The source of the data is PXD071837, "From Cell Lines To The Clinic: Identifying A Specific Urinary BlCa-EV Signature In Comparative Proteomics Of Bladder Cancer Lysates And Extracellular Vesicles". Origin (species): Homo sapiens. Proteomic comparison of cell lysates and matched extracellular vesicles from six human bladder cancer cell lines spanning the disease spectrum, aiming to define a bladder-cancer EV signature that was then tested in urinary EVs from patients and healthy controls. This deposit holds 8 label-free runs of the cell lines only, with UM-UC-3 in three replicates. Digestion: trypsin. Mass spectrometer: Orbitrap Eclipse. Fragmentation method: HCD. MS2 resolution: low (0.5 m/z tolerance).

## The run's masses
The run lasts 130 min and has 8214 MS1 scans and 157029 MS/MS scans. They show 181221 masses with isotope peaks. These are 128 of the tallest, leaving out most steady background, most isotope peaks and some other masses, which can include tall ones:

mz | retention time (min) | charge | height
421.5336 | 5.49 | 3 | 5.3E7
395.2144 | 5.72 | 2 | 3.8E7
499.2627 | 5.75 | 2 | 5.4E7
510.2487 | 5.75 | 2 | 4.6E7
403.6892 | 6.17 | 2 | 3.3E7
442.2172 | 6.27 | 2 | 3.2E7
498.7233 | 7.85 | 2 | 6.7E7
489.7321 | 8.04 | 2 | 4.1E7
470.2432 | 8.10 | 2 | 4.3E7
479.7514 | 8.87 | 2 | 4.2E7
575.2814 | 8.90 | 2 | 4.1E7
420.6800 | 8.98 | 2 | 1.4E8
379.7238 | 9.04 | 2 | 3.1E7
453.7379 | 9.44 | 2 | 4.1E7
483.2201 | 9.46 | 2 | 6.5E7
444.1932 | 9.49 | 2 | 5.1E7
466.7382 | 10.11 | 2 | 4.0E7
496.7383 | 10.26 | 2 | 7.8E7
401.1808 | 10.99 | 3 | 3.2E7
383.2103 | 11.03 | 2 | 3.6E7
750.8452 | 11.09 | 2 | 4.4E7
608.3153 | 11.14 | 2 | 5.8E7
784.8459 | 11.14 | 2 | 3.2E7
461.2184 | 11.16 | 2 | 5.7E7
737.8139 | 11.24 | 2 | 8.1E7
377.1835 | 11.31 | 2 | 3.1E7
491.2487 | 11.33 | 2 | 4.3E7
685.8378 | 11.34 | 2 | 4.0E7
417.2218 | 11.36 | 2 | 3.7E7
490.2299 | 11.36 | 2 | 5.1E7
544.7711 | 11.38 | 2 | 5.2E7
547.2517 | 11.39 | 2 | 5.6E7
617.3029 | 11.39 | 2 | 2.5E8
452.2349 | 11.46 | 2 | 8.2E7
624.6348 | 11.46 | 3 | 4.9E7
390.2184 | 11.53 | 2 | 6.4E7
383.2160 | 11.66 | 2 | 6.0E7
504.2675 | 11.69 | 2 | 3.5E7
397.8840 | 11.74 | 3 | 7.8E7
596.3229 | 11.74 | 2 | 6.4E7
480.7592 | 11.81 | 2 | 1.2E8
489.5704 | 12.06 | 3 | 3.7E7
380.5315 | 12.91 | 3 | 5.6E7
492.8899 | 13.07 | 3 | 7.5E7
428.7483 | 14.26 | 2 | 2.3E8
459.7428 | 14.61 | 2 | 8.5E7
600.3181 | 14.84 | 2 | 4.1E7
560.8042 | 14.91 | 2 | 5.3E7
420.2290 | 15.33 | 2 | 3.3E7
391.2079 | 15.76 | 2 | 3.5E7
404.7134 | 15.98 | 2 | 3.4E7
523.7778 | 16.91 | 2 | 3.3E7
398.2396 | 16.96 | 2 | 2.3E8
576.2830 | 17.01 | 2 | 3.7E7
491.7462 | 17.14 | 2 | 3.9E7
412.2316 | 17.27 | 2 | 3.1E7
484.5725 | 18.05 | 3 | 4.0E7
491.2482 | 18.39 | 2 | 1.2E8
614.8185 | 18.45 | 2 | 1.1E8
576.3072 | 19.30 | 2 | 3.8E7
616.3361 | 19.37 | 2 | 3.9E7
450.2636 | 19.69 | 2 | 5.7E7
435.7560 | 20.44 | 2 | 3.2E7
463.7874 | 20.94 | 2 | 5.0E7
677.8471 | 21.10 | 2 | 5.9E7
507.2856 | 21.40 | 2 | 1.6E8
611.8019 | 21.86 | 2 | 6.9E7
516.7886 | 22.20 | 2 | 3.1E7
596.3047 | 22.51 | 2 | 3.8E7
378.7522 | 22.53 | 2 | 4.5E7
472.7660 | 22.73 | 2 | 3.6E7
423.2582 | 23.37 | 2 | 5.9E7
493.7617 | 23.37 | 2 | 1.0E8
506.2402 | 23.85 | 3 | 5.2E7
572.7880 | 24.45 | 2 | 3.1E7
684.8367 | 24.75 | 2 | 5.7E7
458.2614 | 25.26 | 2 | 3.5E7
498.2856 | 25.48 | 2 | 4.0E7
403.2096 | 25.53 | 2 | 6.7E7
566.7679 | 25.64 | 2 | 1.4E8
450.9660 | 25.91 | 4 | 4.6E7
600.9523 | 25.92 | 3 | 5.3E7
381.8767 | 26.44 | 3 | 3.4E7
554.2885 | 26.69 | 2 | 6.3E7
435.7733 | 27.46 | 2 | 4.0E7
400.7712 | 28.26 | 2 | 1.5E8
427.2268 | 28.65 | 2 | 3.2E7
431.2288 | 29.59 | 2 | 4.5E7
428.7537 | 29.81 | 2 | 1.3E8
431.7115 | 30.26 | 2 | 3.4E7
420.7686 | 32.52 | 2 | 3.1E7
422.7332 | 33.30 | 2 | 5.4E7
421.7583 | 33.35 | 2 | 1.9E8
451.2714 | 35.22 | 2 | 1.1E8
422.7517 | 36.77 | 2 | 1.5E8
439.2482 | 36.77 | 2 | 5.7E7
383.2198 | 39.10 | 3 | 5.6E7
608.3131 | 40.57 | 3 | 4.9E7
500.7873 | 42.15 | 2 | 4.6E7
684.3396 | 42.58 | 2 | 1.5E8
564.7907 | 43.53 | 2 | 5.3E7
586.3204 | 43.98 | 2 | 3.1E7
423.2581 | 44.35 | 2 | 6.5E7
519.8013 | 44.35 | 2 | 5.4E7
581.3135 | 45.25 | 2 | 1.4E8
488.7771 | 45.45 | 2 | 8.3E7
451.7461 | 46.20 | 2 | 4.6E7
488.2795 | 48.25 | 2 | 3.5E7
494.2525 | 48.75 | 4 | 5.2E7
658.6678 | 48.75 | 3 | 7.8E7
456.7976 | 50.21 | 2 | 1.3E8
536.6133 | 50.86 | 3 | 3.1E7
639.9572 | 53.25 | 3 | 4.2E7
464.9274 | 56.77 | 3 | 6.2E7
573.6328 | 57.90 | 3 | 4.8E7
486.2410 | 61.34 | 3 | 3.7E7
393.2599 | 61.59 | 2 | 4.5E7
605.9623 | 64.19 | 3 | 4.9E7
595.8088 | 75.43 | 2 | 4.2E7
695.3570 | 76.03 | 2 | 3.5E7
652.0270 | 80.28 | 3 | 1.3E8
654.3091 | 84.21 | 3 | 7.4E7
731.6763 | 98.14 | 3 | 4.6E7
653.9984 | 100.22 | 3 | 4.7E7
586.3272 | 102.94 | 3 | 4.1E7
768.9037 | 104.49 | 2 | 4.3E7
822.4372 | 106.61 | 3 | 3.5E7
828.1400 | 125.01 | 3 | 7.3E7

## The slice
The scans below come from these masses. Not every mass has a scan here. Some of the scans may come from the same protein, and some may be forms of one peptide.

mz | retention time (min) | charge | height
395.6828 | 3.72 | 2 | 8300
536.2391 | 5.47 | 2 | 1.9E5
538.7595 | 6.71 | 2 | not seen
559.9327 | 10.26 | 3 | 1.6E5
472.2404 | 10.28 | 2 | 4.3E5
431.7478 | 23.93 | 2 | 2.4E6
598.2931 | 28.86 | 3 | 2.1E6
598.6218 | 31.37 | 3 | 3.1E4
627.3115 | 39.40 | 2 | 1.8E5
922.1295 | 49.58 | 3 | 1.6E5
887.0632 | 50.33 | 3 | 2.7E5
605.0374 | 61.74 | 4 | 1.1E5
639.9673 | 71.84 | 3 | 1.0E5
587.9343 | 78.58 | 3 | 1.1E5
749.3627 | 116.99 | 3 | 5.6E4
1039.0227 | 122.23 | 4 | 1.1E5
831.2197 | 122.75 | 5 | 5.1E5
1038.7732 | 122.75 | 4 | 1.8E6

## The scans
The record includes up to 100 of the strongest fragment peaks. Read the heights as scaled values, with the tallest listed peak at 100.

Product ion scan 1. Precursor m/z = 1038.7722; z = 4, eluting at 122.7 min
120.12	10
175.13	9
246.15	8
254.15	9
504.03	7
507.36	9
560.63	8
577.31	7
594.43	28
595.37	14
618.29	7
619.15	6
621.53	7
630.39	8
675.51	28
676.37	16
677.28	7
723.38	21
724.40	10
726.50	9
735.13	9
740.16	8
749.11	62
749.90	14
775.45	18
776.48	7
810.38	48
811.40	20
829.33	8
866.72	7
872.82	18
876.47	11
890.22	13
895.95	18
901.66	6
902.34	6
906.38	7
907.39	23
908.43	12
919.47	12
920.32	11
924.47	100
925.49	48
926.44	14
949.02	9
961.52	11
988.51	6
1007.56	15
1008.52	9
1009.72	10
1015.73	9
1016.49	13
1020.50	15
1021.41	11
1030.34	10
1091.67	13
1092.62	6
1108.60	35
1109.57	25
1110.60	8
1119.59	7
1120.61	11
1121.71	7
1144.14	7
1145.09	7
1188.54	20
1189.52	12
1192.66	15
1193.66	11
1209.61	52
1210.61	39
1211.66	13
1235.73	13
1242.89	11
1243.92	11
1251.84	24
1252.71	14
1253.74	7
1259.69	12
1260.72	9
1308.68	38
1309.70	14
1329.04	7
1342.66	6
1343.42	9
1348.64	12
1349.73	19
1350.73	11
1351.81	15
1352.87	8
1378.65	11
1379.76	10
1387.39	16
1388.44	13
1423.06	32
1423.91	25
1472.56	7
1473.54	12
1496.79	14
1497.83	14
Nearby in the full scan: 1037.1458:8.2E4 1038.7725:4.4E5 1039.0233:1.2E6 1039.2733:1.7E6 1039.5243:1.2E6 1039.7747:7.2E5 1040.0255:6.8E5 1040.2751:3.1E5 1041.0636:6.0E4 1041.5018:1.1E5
Ions assigned: y8 = 924.47 | b14^2 = 749.11 | y11 = 1209.61 | y8+i = 925.49 | y7 = 810.38 | y11+i = 1210.61 | y12 = 1308.68 | y10 = 1108.60 | b27^2 = 1423.06 | y5 = 594.43 | b13^2 = 675.51 | y10+i = 1109.57 | b23^2 = 1251.84 | y8-NH3 = 907.39 | y6 = 723.38 | y7+i = 811.40 | b13 = 1349.73 | b8 = 775.45 | b26^2 = 1387.39 | b25^2 = 1351.81 | b10 = 1007.56 | y33^3 or y11-NH3 = 1192.66 | y9-NH3 = 1020.50 | y12+i = 1309.70 | b14 = 1496.79 | b14+i = 1497.83 | y5+i = 595.37 | y17^2 = 890.22 | b12 = 1235.73 | y8-NH3+i = 908.43 | y9-NH3+i = 1021.41 | b13+i = 1350.73 | b9 = 876.47 | b11 = 1120.61 | b18^2 = 961.52 | y6+i = 724.40 | b19^2 = 1030.34 | y13 = 1379.76 | immonium F = 120.12 | b10+i = 1008.52 | y4 = 507.36 | y1 = 175.13 | y4^2 = 254.15 | y2 = 246.15 | y25^2 = 1329.04 | b8+i = 776.48 | b28^2 = 1472.56 | y8-H2O = 906.38 | b21^2 = 1144.14 | b12^2 = 618.29 | b11+i = 1121.71 | b25-H2O^2 = 1342.66
Best hit: AALPSHVVTMLDNFPTNLHPMSQLSAAVTALNSESNFAR
Posterior probability: 0.99
Other candidates: none close
Protein: Citrate synthase, mitochondrial (CS, O75390)

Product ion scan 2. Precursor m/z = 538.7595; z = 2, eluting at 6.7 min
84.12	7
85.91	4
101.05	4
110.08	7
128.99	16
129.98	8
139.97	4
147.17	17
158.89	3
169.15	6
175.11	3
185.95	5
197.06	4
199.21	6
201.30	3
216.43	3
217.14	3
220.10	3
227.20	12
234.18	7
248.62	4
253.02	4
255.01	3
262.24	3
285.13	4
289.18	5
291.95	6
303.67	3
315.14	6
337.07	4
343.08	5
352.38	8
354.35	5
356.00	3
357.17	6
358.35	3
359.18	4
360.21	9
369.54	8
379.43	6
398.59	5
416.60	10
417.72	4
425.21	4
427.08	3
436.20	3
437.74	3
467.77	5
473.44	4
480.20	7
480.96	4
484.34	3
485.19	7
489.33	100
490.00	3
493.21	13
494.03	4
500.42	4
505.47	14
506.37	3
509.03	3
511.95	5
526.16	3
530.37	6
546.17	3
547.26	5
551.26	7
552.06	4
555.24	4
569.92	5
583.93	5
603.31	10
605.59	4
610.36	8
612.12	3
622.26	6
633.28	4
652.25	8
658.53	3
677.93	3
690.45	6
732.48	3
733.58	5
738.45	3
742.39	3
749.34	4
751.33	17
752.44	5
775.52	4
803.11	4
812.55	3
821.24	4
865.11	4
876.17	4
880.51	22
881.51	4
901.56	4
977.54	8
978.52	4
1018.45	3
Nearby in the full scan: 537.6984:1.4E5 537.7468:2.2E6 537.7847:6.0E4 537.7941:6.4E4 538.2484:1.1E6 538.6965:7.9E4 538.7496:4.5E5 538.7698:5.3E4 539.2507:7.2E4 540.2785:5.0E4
Ions assigned: y9^2 = 489.33 | y8 = 880.51 | y1 = 147.17 | y7 = 751.33 | y1-H2O = 128.99 | y5 = 493.21 | y9 = 977.54 | y6 = 622.26 | a2 = 169.15 | y7+i = 752.44 | y8+i = 881.51 | y5+i = 494.03 | y9+i = 978.52
Best hit: VPEEESSTAK
Posterior probability: 0.99
Other candidates: none close
Protein: Molybdenum cofactor biosynthesis protein 1 (MOCS1, Q9NZB8)

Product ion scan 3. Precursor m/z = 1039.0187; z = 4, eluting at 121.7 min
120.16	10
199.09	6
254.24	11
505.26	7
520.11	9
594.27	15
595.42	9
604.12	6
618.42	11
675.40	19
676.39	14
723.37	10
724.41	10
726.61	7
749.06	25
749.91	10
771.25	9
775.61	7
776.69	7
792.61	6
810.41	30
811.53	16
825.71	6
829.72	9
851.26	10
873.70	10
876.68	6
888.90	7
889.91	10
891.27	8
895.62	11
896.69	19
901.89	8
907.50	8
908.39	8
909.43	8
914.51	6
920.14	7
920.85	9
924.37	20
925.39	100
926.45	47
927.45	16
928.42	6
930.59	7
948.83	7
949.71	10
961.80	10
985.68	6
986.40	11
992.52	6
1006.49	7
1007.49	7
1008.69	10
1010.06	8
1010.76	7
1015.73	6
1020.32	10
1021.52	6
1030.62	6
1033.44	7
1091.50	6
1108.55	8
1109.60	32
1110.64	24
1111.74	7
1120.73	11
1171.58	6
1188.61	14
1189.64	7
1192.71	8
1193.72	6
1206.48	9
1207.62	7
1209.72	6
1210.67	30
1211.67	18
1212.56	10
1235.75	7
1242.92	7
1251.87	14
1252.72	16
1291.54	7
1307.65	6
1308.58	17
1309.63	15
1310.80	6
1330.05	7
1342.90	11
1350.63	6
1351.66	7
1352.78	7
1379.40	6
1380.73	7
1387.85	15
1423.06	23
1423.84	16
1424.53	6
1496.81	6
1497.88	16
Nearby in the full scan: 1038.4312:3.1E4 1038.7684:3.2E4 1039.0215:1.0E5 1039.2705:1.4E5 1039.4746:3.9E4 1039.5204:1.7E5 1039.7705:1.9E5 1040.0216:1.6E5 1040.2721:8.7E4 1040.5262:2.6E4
Against scan 1, this peptide measures about 0.99 Da heavier. The peaks in common include scan 1's b18^2, b23^2, b25^2, b27^2, y4^2, y5, y6 and y7.
Ions assigned: y8 = 925.39 | y8+i = 926.45 | y10 = 1109.60 | y7 = 810.41 | y11 = 1210.67 | b14^2 = 749.06 | y10+i = 1110.64 | b27^2 = 1423.06 | b13^2 = 675.40 | y11+i = 1211.67 | b24^2 = 1308.58 | y7+i = 811.53 | y12 = 1309.63 | y5 = 594.27 | b23^2 = 1251.87 | y4^2 = 254.24 | b11 = 1120.73 | b25-H2O^2 = 1342.90 | b12^2 = 618.42 | b18^2 = 961.80 | immonium F = 120.16 | y6 = 723.37 | y8-H2O = 907.50 | b8 = 775.61 | y12-H2O = 1291.54 | b10 = 1007.49 | b12 = 1235.75 | y13 = 1380.73 | b25^2 = 1351.66 | b14 = 1496.81 | y10-H2O = 1091.50 | y12+i = 1310.80
Best hit: AALPSHVVTMLDNFPTNLHPMSQLSAAVTALN(+0.98)SESNFAR
Posterior probability: 0.80
Other candidates: AALPSHVVTMLDNFPTN(+0.98)LHPMSQLSAAVTALNSESNFAR (0.05)
Protein: Citrate synthase, mitochondrial (CS, O75390)

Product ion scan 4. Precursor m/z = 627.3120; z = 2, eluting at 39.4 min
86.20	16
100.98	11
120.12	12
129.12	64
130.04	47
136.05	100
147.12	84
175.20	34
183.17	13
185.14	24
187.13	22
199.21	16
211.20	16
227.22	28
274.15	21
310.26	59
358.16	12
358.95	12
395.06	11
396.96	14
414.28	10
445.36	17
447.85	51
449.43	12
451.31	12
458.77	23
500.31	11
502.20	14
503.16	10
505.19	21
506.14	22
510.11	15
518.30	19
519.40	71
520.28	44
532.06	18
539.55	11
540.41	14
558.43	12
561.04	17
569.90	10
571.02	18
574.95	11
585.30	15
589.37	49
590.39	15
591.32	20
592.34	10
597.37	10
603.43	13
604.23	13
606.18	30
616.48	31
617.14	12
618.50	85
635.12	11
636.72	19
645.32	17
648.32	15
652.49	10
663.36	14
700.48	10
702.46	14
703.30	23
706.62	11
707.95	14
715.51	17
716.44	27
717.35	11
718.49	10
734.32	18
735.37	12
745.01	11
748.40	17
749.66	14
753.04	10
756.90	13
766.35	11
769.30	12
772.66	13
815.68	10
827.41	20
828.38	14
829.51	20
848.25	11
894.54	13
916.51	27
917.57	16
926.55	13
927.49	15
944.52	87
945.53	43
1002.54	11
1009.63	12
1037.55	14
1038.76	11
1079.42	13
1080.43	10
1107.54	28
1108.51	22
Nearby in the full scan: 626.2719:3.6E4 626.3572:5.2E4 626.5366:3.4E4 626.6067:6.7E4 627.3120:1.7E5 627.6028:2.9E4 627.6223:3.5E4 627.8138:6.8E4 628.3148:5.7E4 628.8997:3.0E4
Ions assigned: immonium Y = 136.05 | b8 = 944.52 | precursor-H2O^2 = 618.50 | y1 = 147.12 | y1-H2O = 129.12 | y2 = 310.26 | y7^2 = 447.85 | b8+i = 945.53 | b9 = 1107.54 | b9+i = 1108.51 | y5 = 591.32 | b6 = 734.32 | b5-H2O = 645.32 | immonium L/I = 86.20 | b5 = 663.36 | y7 = 894.54 | y8 = 1009.63 | immonium F = 120.12 | y5+i = 592.34
Best hit: EDDFRAPLYK
Posterior probability: 0.99
Other candidates: none close
Protein: Palmitoyltransferase ZDHHC5 (ZDHHC5, Q9C0B5) (or a close relative)

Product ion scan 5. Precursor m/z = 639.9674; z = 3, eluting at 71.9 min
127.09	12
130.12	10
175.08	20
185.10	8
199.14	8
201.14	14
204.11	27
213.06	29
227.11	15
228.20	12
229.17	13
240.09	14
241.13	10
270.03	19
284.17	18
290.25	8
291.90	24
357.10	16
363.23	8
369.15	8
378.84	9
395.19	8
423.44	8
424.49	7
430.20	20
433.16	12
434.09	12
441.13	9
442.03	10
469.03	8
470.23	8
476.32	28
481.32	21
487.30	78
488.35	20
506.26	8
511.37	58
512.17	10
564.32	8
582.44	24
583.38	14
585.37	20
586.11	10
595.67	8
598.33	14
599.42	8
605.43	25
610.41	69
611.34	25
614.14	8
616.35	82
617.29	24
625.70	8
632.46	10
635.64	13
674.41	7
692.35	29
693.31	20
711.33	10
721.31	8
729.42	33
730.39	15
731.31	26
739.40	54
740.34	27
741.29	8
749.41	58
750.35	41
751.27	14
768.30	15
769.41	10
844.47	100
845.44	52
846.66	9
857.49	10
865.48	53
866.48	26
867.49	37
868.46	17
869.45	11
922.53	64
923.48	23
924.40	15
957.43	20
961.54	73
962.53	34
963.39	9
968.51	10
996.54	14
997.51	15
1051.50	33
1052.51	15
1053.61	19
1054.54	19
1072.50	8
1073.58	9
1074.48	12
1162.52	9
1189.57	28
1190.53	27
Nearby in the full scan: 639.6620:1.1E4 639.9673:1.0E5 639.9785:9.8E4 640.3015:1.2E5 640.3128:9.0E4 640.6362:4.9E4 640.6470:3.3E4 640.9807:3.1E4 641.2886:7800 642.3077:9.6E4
Ions assigned: b5 = 610.41 | y7 = 922.53 | b4 = 511.37 | b6 = 739.40 | y6 = 865.48 | b7 = 867.49 | y8 = 1051.50 | y3 = 476.32 | b6+i = 740.34 | y6+i = 866.48 | b5+i = 611.34 | y7+i = 923.48 | y1 = 175.08 | b9 = 1053.61 | b7+i = 868.46 | y5 = 768.30 | y8+i = 1052.51 | b8 = 996.54 | y2 = 290.25
Best hit: RAPWVEQEGPEYWDR
Posterior probability: 0.99
Other candidates: none close
Protein: HLA class I histocompatibility antigen, C alpha chain (HLA-C, P10321)

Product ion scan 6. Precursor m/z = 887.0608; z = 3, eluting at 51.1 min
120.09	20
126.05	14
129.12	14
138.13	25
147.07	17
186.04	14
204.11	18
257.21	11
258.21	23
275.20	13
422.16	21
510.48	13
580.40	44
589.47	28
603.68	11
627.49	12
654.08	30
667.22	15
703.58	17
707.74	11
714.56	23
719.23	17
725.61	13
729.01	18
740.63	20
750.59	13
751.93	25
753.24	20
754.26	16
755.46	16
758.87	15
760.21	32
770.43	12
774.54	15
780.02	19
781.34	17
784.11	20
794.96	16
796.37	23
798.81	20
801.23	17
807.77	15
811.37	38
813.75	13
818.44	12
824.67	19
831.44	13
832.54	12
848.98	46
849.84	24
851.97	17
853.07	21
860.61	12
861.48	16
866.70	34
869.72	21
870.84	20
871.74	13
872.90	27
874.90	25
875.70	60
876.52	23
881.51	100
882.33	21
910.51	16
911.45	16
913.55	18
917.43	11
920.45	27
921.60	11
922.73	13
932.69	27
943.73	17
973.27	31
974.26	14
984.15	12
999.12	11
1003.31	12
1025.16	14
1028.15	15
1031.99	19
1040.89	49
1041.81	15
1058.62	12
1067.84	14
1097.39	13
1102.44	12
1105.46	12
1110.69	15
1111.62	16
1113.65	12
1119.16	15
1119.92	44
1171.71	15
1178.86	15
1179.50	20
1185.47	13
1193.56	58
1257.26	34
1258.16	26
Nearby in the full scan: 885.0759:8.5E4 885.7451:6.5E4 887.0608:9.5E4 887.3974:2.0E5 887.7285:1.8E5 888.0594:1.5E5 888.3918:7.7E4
Ions assigned: precursor-H2O^3 = 881.51 | b19^2 = 1040.89 | y23^3 = 848.98 | b21^2 = 1119.92 | y5 = 580.40 | b23^2 = 1257.26 | y14^2 = 760.21 | y12^2 = 654.08 | y17^2 = 932.69 | y9 = 920.45 | y16^2 = 874.90 | b7 = 796.37 | y2-NH3 = 258.21 | y3 = 422.16 | y21^2 = 1179.50 | immonium F = 120.09 | y15^2 = 824.67 | y13^2 = 703.58 | y1 = 147.07 | b8 = 911.45 | y2 = 275.20 | y10-H2O = 1058.62 | y2-H2O = 257.21 | y9+i = 921.60
Best hit: DGEDQTQDTELVETRPAGDGTFQK with a sodium ion in place of a proton (+21.982 Da) (unlocalised)
Posterior probability: 0.90
Other candidates: none close
Protein: HLA class I histocompatibility antigen, C alpha chain (HLA-C, P10321) (or a close relative)

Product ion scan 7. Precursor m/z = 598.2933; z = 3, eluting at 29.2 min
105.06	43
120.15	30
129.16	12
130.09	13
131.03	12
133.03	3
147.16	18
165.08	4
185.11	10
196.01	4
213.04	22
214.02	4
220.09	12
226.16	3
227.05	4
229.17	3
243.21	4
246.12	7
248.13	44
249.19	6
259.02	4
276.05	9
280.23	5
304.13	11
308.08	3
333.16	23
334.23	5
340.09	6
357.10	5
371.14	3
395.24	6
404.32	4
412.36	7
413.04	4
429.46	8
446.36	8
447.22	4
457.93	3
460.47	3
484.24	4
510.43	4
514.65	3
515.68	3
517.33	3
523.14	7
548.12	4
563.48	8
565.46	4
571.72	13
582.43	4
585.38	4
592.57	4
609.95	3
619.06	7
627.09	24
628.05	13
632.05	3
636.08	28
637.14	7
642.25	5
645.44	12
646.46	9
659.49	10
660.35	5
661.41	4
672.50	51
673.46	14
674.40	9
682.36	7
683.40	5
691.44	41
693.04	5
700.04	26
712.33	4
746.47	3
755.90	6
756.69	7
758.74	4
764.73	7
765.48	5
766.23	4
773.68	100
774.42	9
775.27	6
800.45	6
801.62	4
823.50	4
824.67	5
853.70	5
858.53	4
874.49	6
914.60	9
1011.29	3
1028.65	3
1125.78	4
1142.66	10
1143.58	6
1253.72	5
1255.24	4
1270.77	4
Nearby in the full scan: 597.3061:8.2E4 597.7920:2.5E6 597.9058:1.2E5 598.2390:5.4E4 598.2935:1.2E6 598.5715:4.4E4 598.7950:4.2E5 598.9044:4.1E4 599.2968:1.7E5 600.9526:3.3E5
Ions assigned: y13^2 = 773.68 | y6 = 672.50 | b2 = 248.13 | immonium F = 120.15 | y11^2 = 636.08 | y12^2 = 700.04 | y11-H2O^2 = 627.09 | y3 = 333.16 | y1 = 147.16 | y6+i = 673.46 | y1-NH3 = 130.09 | y10^2 = 571.72 | a2 = 220.09 | y1-H2O = 129.16 | y10 = 1142.66 | b13^2 = 774.42 | y8 = 914.60 | y4 = 446.36 | b4 = 523.14 | y10+i = 1143.58 | b3 = 395.24 | y7 = 800.45 | y11 = 1270.77 | y2-NH3 = 229.17 | y8^2 = 457.93 | b10^2 = 609.95 | y9 = 1028.65
Best hit: SC(+57.02)FQQNNNKPEISVK
Posterior probability: 0.99
Other candidates: none close
Protein: Utrophin (UTRN, P46939)

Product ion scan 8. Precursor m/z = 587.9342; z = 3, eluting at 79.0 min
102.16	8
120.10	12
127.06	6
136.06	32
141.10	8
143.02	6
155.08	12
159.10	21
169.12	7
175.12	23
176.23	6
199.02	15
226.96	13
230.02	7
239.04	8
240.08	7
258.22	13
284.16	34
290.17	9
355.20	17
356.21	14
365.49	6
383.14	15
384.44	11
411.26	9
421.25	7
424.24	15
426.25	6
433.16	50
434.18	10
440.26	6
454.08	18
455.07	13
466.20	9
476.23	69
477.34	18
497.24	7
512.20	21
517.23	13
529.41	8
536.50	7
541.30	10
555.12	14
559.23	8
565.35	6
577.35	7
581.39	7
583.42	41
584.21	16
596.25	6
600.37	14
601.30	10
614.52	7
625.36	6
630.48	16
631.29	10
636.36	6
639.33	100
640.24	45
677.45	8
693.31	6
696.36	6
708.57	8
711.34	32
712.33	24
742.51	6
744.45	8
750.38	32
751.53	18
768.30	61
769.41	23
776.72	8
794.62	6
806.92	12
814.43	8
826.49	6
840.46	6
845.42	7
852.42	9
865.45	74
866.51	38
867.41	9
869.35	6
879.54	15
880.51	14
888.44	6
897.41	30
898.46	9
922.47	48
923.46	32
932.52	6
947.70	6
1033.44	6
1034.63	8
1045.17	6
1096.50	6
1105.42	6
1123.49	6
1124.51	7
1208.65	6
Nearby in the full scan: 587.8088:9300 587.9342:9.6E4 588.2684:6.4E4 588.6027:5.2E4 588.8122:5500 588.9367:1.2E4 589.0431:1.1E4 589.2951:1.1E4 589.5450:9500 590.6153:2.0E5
Against scan 5, this peptide measures about 156.10 Da lighter. Shared peaks include that scan's y1, y2, y3, y5, y6 and y7. Shifted by that mass: scan 5's b4 to 355.20 (b3 here), b6 to 583.42 (b5 here), b7 to 711.34 (b6 here), b8 to 840.46 (b7 here), b9 to 897.41 (b8 here).
Ions assigned: y4 = 639.33 | y6 = 865.45 | y3 = 476.23 | y5 = 768.30 | y6^2 = 433.16 | y7 = 922.47 | y4+i = 640.24 | b5 = 583.42 | y6+i = 866.51 | y7+i = 923.46 | b6 = 711.34 | immonium Y = 136.06 | b8 = 897.41 | y1 = 175.12 | y5+i = 769.41 | immonium W = 159.10 | y3+i = 477.34 | b3 = 355.20 | y8-H2O^2 = 517.23 | b8+i = 898.46 | y2 = 290.17 | a2 = 141.10 | b2 = 169.12 | b6-H2O = 693.31 | b10 = 1123.49 | b5-H2O = 565.35 | a4 = 426.25 | y8-H2O = 1033.44 | b8-H2O^2 = 440.26 | b7 = 840.46
Best hit: APWVEQEGPEYWDR
Posterior probability: 0.98
Other candidates: none close
Protein: HLA class I histocompatibility antigen, C alpha chain (HLA-C, P10321)

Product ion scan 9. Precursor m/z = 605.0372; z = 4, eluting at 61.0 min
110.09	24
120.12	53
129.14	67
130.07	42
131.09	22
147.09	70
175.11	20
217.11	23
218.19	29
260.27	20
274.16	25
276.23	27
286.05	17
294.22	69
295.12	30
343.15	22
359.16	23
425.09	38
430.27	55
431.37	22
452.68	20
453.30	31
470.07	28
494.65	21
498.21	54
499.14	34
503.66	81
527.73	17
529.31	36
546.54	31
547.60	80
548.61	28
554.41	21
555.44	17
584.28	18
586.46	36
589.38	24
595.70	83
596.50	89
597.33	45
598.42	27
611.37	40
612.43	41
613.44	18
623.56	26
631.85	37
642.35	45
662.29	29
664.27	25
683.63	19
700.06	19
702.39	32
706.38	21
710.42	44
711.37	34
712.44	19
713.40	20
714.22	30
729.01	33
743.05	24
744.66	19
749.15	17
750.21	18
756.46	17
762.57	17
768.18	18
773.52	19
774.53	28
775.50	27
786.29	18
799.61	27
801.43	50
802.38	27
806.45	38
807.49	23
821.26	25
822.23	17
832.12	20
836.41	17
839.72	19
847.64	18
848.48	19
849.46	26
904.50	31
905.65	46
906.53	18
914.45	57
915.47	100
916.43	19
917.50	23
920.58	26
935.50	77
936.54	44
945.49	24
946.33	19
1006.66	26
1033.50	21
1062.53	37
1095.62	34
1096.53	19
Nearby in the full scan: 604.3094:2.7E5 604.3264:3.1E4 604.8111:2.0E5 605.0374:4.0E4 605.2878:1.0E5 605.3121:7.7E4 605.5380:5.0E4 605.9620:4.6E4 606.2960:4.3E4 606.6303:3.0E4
Ions assigned: y11^2 = 596.50 | y1 = 147.09 | y1-H2O = 129.14 | b4 = 430.27 | y16^3 = 611.37 | b9 = 1095.62 | y8 = 904.50 | b6 = 714.22 | y6 = 662.29 | immonium H = 110.09 | b3 = 359.16 | b4+i = 431.37 | b9+i = 1096.53
Best hit: QDDARKLMHMADTIEEGTMPK
Posterior probability: 0.98
Other candidates: none close
Protein: Guanine nucleotide-binding protein G(t) subunit alpha-1 (GNAT1, P11488)

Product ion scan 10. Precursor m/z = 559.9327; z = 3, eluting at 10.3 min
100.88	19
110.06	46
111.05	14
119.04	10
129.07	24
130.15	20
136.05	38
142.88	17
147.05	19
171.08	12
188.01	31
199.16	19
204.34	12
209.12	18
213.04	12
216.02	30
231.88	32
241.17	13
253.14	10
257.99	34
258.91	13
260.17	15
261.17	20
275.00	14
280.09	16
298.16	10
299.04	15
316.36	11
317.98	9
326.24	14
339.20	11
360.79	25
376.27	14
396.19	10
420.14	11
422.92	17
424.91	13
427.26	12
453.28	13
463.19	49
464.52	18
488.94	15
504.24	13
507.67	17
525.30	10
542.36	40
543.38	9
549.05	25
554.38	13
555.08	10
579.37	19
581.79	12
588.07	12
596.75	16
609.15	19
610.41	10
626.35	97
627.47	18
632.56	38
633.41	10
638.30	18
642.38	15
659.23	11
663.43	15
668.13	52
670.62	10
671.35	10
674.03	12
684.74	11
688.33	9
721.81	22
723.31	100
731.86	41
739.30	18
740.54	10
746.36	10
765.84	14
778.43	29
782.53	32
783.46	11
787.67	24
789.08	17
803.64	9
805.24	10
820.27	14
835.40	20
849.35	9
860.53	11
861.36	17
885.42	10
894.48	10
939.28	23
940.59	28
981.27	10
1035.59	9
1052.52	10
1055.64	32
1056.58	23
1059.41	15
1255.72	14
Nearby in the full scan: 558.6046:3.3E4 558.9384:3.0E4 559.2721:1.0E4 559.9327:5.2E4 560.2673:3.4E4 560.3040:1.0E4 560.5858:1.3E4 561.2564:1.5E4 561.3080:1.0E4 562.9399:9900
Ions assigned: y5 = 626.35 | y13^2 = 668.13 | y4 = 463.19 | immonium H = 110.06 | y14^2 = 731.86 | immonium Y = 136.05 | y12^2 = 632.56 | y15^2 = 782.53 | y10 = 1055.64 | a2 = 188.01 | b2 = 216.02 | y9 = 940.59 | b10 = 939.28 | y10+i = 1056.58 | y1 = 147.05 | y5+i = 627.47 | y6 = 739.30 | y11^2 = 596.75 | y3 = 376.27 | y2 = 275.00 | b11 = 1052.52
Best hit: NTQAAHDGSGIYSTQK
Posterior probability: 0.99
Other candidates: none close
Protein: Carbohydrate sulfotransferase 3 (CHST3, Q7LGC8)

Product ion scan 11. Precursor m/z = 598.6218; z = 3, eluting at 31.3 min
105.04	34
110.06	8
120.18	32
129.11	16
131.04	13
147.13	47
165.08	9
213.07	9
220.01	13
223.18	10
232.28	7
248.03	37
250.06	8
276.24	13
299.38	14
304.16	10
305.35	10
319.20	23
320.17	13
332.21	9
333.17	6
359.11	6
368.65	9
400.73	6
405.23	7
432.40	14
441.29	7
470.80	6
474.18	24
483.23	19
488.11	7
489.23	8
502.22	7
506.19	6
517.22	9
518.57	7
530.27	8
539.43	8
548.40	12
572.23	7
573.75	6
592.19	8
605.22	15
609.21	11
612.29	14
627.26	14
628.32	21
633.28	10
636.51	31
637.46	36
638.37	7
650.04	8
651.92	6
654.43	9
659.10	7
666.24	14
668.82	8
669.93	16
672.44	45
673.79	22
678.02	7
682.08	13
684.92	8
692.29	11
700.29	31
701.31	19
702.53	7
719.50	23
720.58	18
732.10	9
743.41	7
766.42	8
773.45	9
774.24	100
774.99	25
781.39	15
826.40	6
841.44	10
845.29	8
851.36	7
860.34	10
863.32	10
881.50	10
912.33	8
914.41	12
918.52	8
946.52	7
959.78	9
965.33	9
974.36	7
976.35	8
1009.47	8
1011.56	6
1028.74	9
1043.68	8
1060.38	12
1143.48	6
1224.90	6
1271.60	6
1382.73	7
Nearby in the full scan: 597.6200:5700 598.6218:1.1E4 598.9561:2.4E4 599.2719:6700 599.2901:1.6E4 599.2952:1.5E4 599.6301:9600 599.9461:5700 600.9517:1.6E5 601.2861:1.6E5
Compared with scan 7, the neutral mass is about 0.99 Da heavier. Recurring here: scan 7's b2, y1, y6, y8, y9, y11^2 and y12^2.
Ions assigned: y13^2 = 774.24 | y1 = 147.13 | y6 = 672.44 | b2 = 248.03 | immonium F = 120.18 | y12^2 = 700.29 | y11^2 = 636.51 | b13^2 = 774.99 | y1-H2O = 129.11 | a2 = 220.01 | y8 = 914.41 | b5-H2O = 633.28 | y9 = 1028.74 | y6-H2O = 654.43 | b8-H2O = 976.35 | y10^2 = 572.23 | y12-NH3 = 1382.73 | y10 = 1143.48 | y9-NH3 = 1011.56 | y7^2 = 400.73 | y11 = 1271.60
Best hit: SC(+57.02)FQQN(+0.98)NNKPEISVK
Posterior probability: 0.80
Other candidates: SC(+57.02)FQQNN(+0.98)NKPEISVK (0.15)
Protein: Utrophin (UTRN, P46939)

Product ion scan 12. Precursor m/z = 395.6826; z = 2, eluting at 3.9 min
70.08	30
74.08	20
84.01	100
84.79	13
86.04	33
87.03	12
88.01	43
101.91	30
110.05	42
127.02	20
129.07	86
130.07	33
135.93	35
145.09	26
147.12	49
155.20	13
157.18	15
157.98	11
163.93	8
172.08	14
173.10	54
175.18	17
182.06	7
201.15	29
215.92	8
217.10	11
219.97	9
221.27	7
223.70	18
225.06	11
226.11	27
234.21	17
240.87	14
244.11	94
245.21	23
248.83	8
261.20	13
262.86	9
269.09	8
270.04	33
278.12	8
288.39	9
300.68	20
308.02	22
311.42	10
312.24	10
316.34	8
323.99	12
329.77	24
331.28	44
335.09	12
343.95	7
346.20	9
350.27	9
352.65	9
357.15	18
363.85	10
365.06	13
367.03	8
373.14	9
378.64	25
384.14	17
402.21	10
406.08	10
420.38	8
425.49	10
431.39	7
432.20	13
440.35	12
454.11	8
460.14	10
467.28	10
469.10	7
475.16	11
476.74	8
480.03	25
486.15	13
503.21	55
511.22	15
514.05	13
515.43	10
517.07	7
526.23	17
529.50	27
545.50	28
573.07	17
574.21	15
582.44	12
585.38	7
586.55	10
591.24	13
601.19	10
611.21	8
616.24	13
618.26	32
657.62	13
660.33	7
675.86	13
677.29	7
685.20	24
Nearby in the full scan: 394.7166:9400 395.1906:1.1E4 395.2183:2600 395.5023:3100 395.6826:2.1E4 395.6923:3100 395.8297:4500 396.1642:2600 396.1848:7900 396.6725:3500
Ions assigned: b2 or y2 = 244.11 | y1-H2O = 129.07 | y1 = 147.12 | y3 or b3 = 331.28 | immonium P = 70.08 | b2-H2O or y2-H2O = 226.11 | b4 or y4 = 460.14 | a2 = 215.92
Best hit: QDSESPK
Posterior probability: 0.85
Other candidates: none close
Protein: Zinc finger protein 800 (ZNF800, Q2TB10)

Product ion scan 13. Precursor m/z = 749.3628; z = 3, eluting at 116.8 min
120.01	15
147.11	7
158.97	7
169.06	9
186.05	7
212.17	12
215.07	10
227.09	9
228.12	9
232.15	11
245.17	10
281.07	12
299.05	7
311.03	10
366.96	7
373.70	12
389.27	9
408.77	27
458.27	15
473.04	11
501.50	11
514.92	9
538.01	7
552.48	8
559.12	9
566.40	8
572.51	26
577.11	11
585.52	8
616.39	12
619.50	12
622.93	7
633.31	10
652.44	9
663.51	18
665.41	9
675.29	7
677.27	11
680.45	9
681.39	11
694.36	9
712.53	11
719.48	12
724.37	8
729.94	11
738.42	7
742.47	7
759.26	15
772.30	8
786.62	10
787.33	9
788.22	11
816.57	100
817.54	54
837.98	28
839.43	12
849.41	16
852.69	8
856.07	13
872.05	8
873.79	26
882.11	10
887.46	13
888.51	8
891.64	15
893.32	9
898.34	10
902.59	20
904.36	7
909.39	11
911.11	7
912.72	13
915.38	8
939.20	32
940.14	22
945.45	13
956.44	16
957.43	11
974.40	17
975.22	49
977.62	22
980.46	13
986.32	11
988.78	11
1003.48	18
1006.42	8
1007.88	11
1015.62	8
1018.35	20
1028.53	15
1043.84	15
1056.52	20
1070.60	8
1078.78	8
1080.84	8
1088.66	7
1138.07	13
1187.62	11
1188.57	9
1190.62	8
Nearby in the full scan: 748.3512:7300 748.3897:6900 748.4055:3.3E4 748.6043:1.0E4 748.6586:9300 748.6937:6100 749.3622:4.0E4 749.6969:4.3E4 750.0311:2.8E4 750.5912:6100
Ions assigned: y7 = 816.57 | y7+i = 817.54 | y17^2 = 939.20 | y15^2 or b16^2 = 837.98 | y5 = 572.51 | y16^2 = 873.79 | b10 = 1056.52 | y19^2 = 1018.35 | immonium F = 120.01 | b17^2 or y8 = 887.46 | y6 = 719.48 | b2 = 212.17 | y9 = 988.78 | y2 = 232.15 | b5 = 501.50 | b11 = 1187.62 | b9 = 909.39 | b13^2 = 680.45 | b11+i = 1188.57 | y11 = 1190.62 | b3 = 299.05
Best hit: NPSAMAVESFMATAPFVQIGR plus a sodium ion in place of a proton (+21.982 Da), site not determined
Posterior probability: 0.90
Other candidates: none close
Protein: Transmembrane protein 43 (TMEM43, Q9BTV4)

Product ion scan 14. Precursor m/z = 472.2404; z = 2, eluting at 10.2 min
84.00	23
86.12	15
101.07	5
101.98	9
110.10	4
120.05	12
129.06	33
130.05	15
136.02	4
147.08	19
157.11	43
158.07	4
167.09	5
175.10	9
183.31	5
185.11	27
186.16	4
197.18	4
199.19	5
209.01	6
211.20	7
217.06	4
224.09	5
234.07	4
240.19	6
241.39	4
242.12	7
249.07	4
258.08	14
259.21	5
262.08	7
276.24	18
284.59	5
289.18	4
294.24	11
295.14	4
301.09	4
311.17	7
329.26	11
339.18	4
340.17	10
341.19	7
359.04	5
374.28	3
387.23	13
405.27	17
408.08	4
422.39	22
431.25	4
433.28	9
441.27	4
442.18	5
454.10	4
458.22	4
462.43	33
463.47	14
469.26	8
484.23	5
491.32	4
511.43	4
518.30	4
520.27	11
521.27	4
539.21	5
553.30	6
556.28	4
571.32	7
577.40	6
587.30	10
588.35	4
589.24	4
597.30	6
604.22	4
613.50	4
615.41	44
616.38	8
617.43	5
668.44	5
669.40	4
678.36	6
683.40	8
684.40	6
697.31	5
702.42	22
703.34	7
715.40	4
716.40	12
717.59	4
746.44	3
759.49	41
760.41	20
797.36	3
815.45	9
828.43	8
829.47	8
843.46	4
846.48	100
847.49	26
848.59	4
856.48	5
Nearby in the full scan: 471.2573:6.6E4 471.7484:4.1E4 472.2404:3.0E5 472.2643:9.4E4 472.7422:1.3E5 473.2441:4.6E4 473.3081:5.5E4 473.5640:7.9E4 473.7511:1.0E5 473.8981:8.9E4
Ions assigned: y8 = 846.48 | y5 = 615.41 | a2 = 157.11 | y7 = 759.49 | y1-H2O = 129.06 | b2 = 185.11 | y8+i = 847.49 | y6 = 702.42 | y7+i = 760.41 | y1 = 147.08 | y2 = 276.24 | y3 = 405.27 | immonium L/I = 86.12 | y3-H2O = 387.23 | b4 = 329.26 | y8-H2O = 828.43 | y5+i = 616.38 | b4-H2O = 311.17 | y6+i = 703.34 | b3 = 242.12 | b3-H2O = 224.09 | b2-H2O = 167.09 | b7 = 668.44 | y4 = 518.30 | b8 = 797.36
Best hit: PSGSPLEEK
Posterior probability: 0.99
Other candidates: none close
Protein: Matrilin-2 (MATN2, O00339)

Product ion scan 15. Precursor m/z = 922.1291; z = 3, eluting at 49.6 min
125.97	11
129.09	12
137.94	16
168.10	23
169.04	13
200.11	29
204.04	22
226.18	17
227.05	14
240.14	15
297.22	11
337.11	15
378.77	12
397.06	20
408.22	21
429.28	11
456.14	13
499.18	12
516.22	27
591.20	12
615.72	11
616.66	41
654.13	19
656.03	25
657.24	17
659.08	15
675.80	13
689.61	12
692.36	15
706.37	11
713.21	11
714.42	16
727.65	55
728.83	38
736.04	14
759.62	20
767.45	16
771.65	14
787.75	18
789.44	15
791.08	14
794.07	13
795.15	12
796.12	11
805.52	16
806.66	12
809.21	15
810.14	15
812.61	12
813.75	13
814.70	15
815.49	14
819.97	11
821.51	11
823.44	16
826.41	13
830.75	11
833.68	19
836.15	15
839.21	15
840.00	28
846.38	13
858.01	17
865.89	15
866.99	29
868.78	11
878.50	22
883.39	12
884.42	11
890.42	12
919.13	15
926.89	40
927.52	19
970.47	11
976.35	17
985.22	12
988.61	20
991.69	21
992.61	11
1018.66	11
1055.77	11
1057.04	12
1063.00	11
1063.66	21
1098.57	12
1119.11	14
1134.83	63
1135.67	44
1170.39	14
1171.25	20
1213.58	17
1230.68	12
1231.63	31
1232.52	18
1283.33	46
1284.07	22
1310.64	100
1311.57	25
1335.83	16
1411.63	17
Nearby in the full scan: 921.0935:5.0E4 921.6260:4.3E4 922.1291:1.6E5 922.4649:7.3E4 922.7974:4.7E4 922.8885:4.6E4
Ions assigned: y11 or y22^2 = 1134.83 | y26^2 = 1283.33 | y12^2 = 616.66 | y18^2 = 926.89 | y12 = 1231.63 | b2 = 200.11 | y10 = 1063.66 | y19^2 = 991.69 | b5-NH3 = 408.22 | y12+i = 1232.52 | b16^2 = 767.45 | b3-NH3 = 240.14 | y16^2 = 814.70
Best hit: AQGPAASAEEPKPVEAPAAN(+0.98)SDQTVTVK
Posterior probability: 0.50
Other candidates: AQGPAASAEEPKPVEAPAANSDQ(+0.98)TVTVK (0.25)
Protein: Brain acid soluble protein 1 (BASP1, P80723), if the peptide is right

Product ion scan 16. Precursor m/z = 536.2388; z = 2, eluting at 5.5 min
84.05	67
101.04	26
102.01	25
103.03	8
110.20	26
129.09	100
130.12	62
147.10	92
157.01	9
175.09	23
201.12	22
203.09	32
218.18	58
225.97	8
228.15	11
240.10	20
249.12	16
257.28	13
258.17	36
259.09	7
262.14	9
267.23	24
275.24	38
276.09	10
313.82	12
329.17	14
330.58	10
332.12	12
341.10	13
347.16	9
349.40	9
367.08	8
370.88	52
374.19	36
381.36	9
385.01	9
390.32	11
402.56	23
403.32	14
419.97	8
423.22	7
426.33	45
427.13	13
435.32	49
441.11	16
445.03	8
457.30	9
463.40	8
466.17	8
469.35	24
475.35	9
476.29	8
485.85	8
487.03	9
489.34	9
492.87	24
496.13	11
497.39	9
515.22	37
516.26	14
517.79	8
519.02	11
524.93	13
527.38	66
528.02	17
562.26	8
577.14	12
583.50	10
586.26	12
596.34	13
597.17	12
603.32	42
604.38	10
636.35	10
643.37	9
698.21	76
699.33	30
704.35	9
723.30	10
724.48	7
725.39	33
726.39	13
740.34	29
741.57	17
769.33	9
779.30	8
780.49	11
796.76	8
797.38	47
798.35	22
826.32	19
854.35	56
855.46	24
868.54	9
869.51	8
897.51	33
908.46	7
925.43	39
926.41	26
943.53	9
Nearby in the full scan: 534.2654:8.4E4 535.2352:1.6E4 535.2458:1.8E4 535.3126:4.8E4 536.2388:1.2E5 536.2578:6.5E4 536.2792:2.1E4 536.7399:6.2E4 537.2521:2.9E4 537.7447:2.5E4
Ions assigned: y1-H2O = 129.09 | y1 = 147.10 | b6 = 698.21 | precursor-H2O^2 = 527.38 | y6^2 = 370.88 | y7^2 = 435.32 | b7 = 797.38 | y5 = 603.32 | b8 = 925.43 | y2 = 275.24 | y3 = 374.19 | b2 = 203.09 | b6+i = 699.33 | y6 = 740.34 | immonium H = 110.20 | b8+i = 926.41 | y8^2 = 492.87 | a2 = 175.09 | b7+i = 798.35 | b3 = 332.12 | y5-NH3 = 586.26 | y5+i = 604.38 | y6-NH3 = 723.30 | y4 = 489.34 | b7-H2O = 779.30 | b8-NH3 = 908.46
Best hit: SDEHNDVQK
Posterior probability: 0.99
Other candidates: none close
Protein: Utrophin (UTRN, P46939)

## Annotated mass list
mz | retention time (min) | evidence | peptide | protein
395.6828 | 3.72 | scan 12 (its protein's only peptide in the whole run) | QDSESPK | ZNF800 (rests on one peptide)
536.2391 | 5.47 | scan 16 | SDEHNDVQK | UTRN
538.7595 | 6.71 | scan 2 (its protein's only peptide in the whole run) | VPEEESSTAK | MOCS1 (rests on one peptide)
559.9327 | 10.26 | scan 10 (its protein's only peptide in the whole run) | NTQAAHDGSGIYSTQK | CHST3 (rests on one peptide)
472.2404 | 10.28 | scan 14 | PSGSPLEEK | MATN2
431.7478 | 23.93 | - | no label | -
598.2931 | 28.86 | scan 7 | SC(+57.02)FQQNNNKPEISVK | UTRN
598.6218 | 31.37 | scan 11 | SC(+57.02)FQQN(+0.98)NNKPEISVK (site uncertain) | UTRN
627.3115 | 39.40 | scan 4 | EDDFRAPLYK | ZDHHC5 (or a close relative)
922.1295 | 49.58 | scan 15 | AQGPAASAEEPKPVEAPAAN(+0.98)SDQTVTVK (uncertain) | BASP1, if the peptide is right
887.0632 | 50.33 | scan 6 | DGEDQTQDTELVETRPAGDGTFQK with a sodium ion in place of a proton (+21.982 Da) (unlocalised) | HLA-C (or a close relative)
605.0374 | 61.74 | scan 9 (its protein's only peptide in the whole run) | QDDARKLMHMADTIEEGTMPK | GNAT1 (rests on one peptide)
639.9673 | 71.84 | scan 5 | RAPWVEQEGPEYWDR | HLA-C
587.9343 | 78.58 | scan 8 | APWVEQEGPEYWDR | HLA-C
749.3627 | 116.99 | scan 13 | NPSAMAVESFMATAPFVQIGR and a sodium ion in place of a proton (+21.982 Da), position not fixed by the fragments | TMEM43
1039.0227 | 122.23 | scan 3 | AALPSHVVTMLDNFPTNLHPMSQLSAAVTALN(+0.98)SESNFAR (site uncertain) | CS
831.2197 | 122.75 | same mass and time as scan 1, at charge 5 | AALPSHVVTMLDNFPTNLHPMSQLSAAVTALNSESNFAR | CS
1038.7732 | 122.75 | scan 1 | AALPSHVVTMLDNFPTNLHPMSQLSAAVTALNSESNFAR | CS

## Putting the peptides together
- Scans 5, 6 and 8: 3 peptides of HLA class I histocompatibility antigen, C alpha chain (HLA-C, P10321). These scans cover residues 72-86 and 244-267 of its 366 residues. 1 of the peptides could also come from a close relative.
- Scans 7, 11 and 16: 2 peptides of Utrophin (UTRN, P46939). These scans cover residues 26-34 and 3022-3036 of its 3433 residues.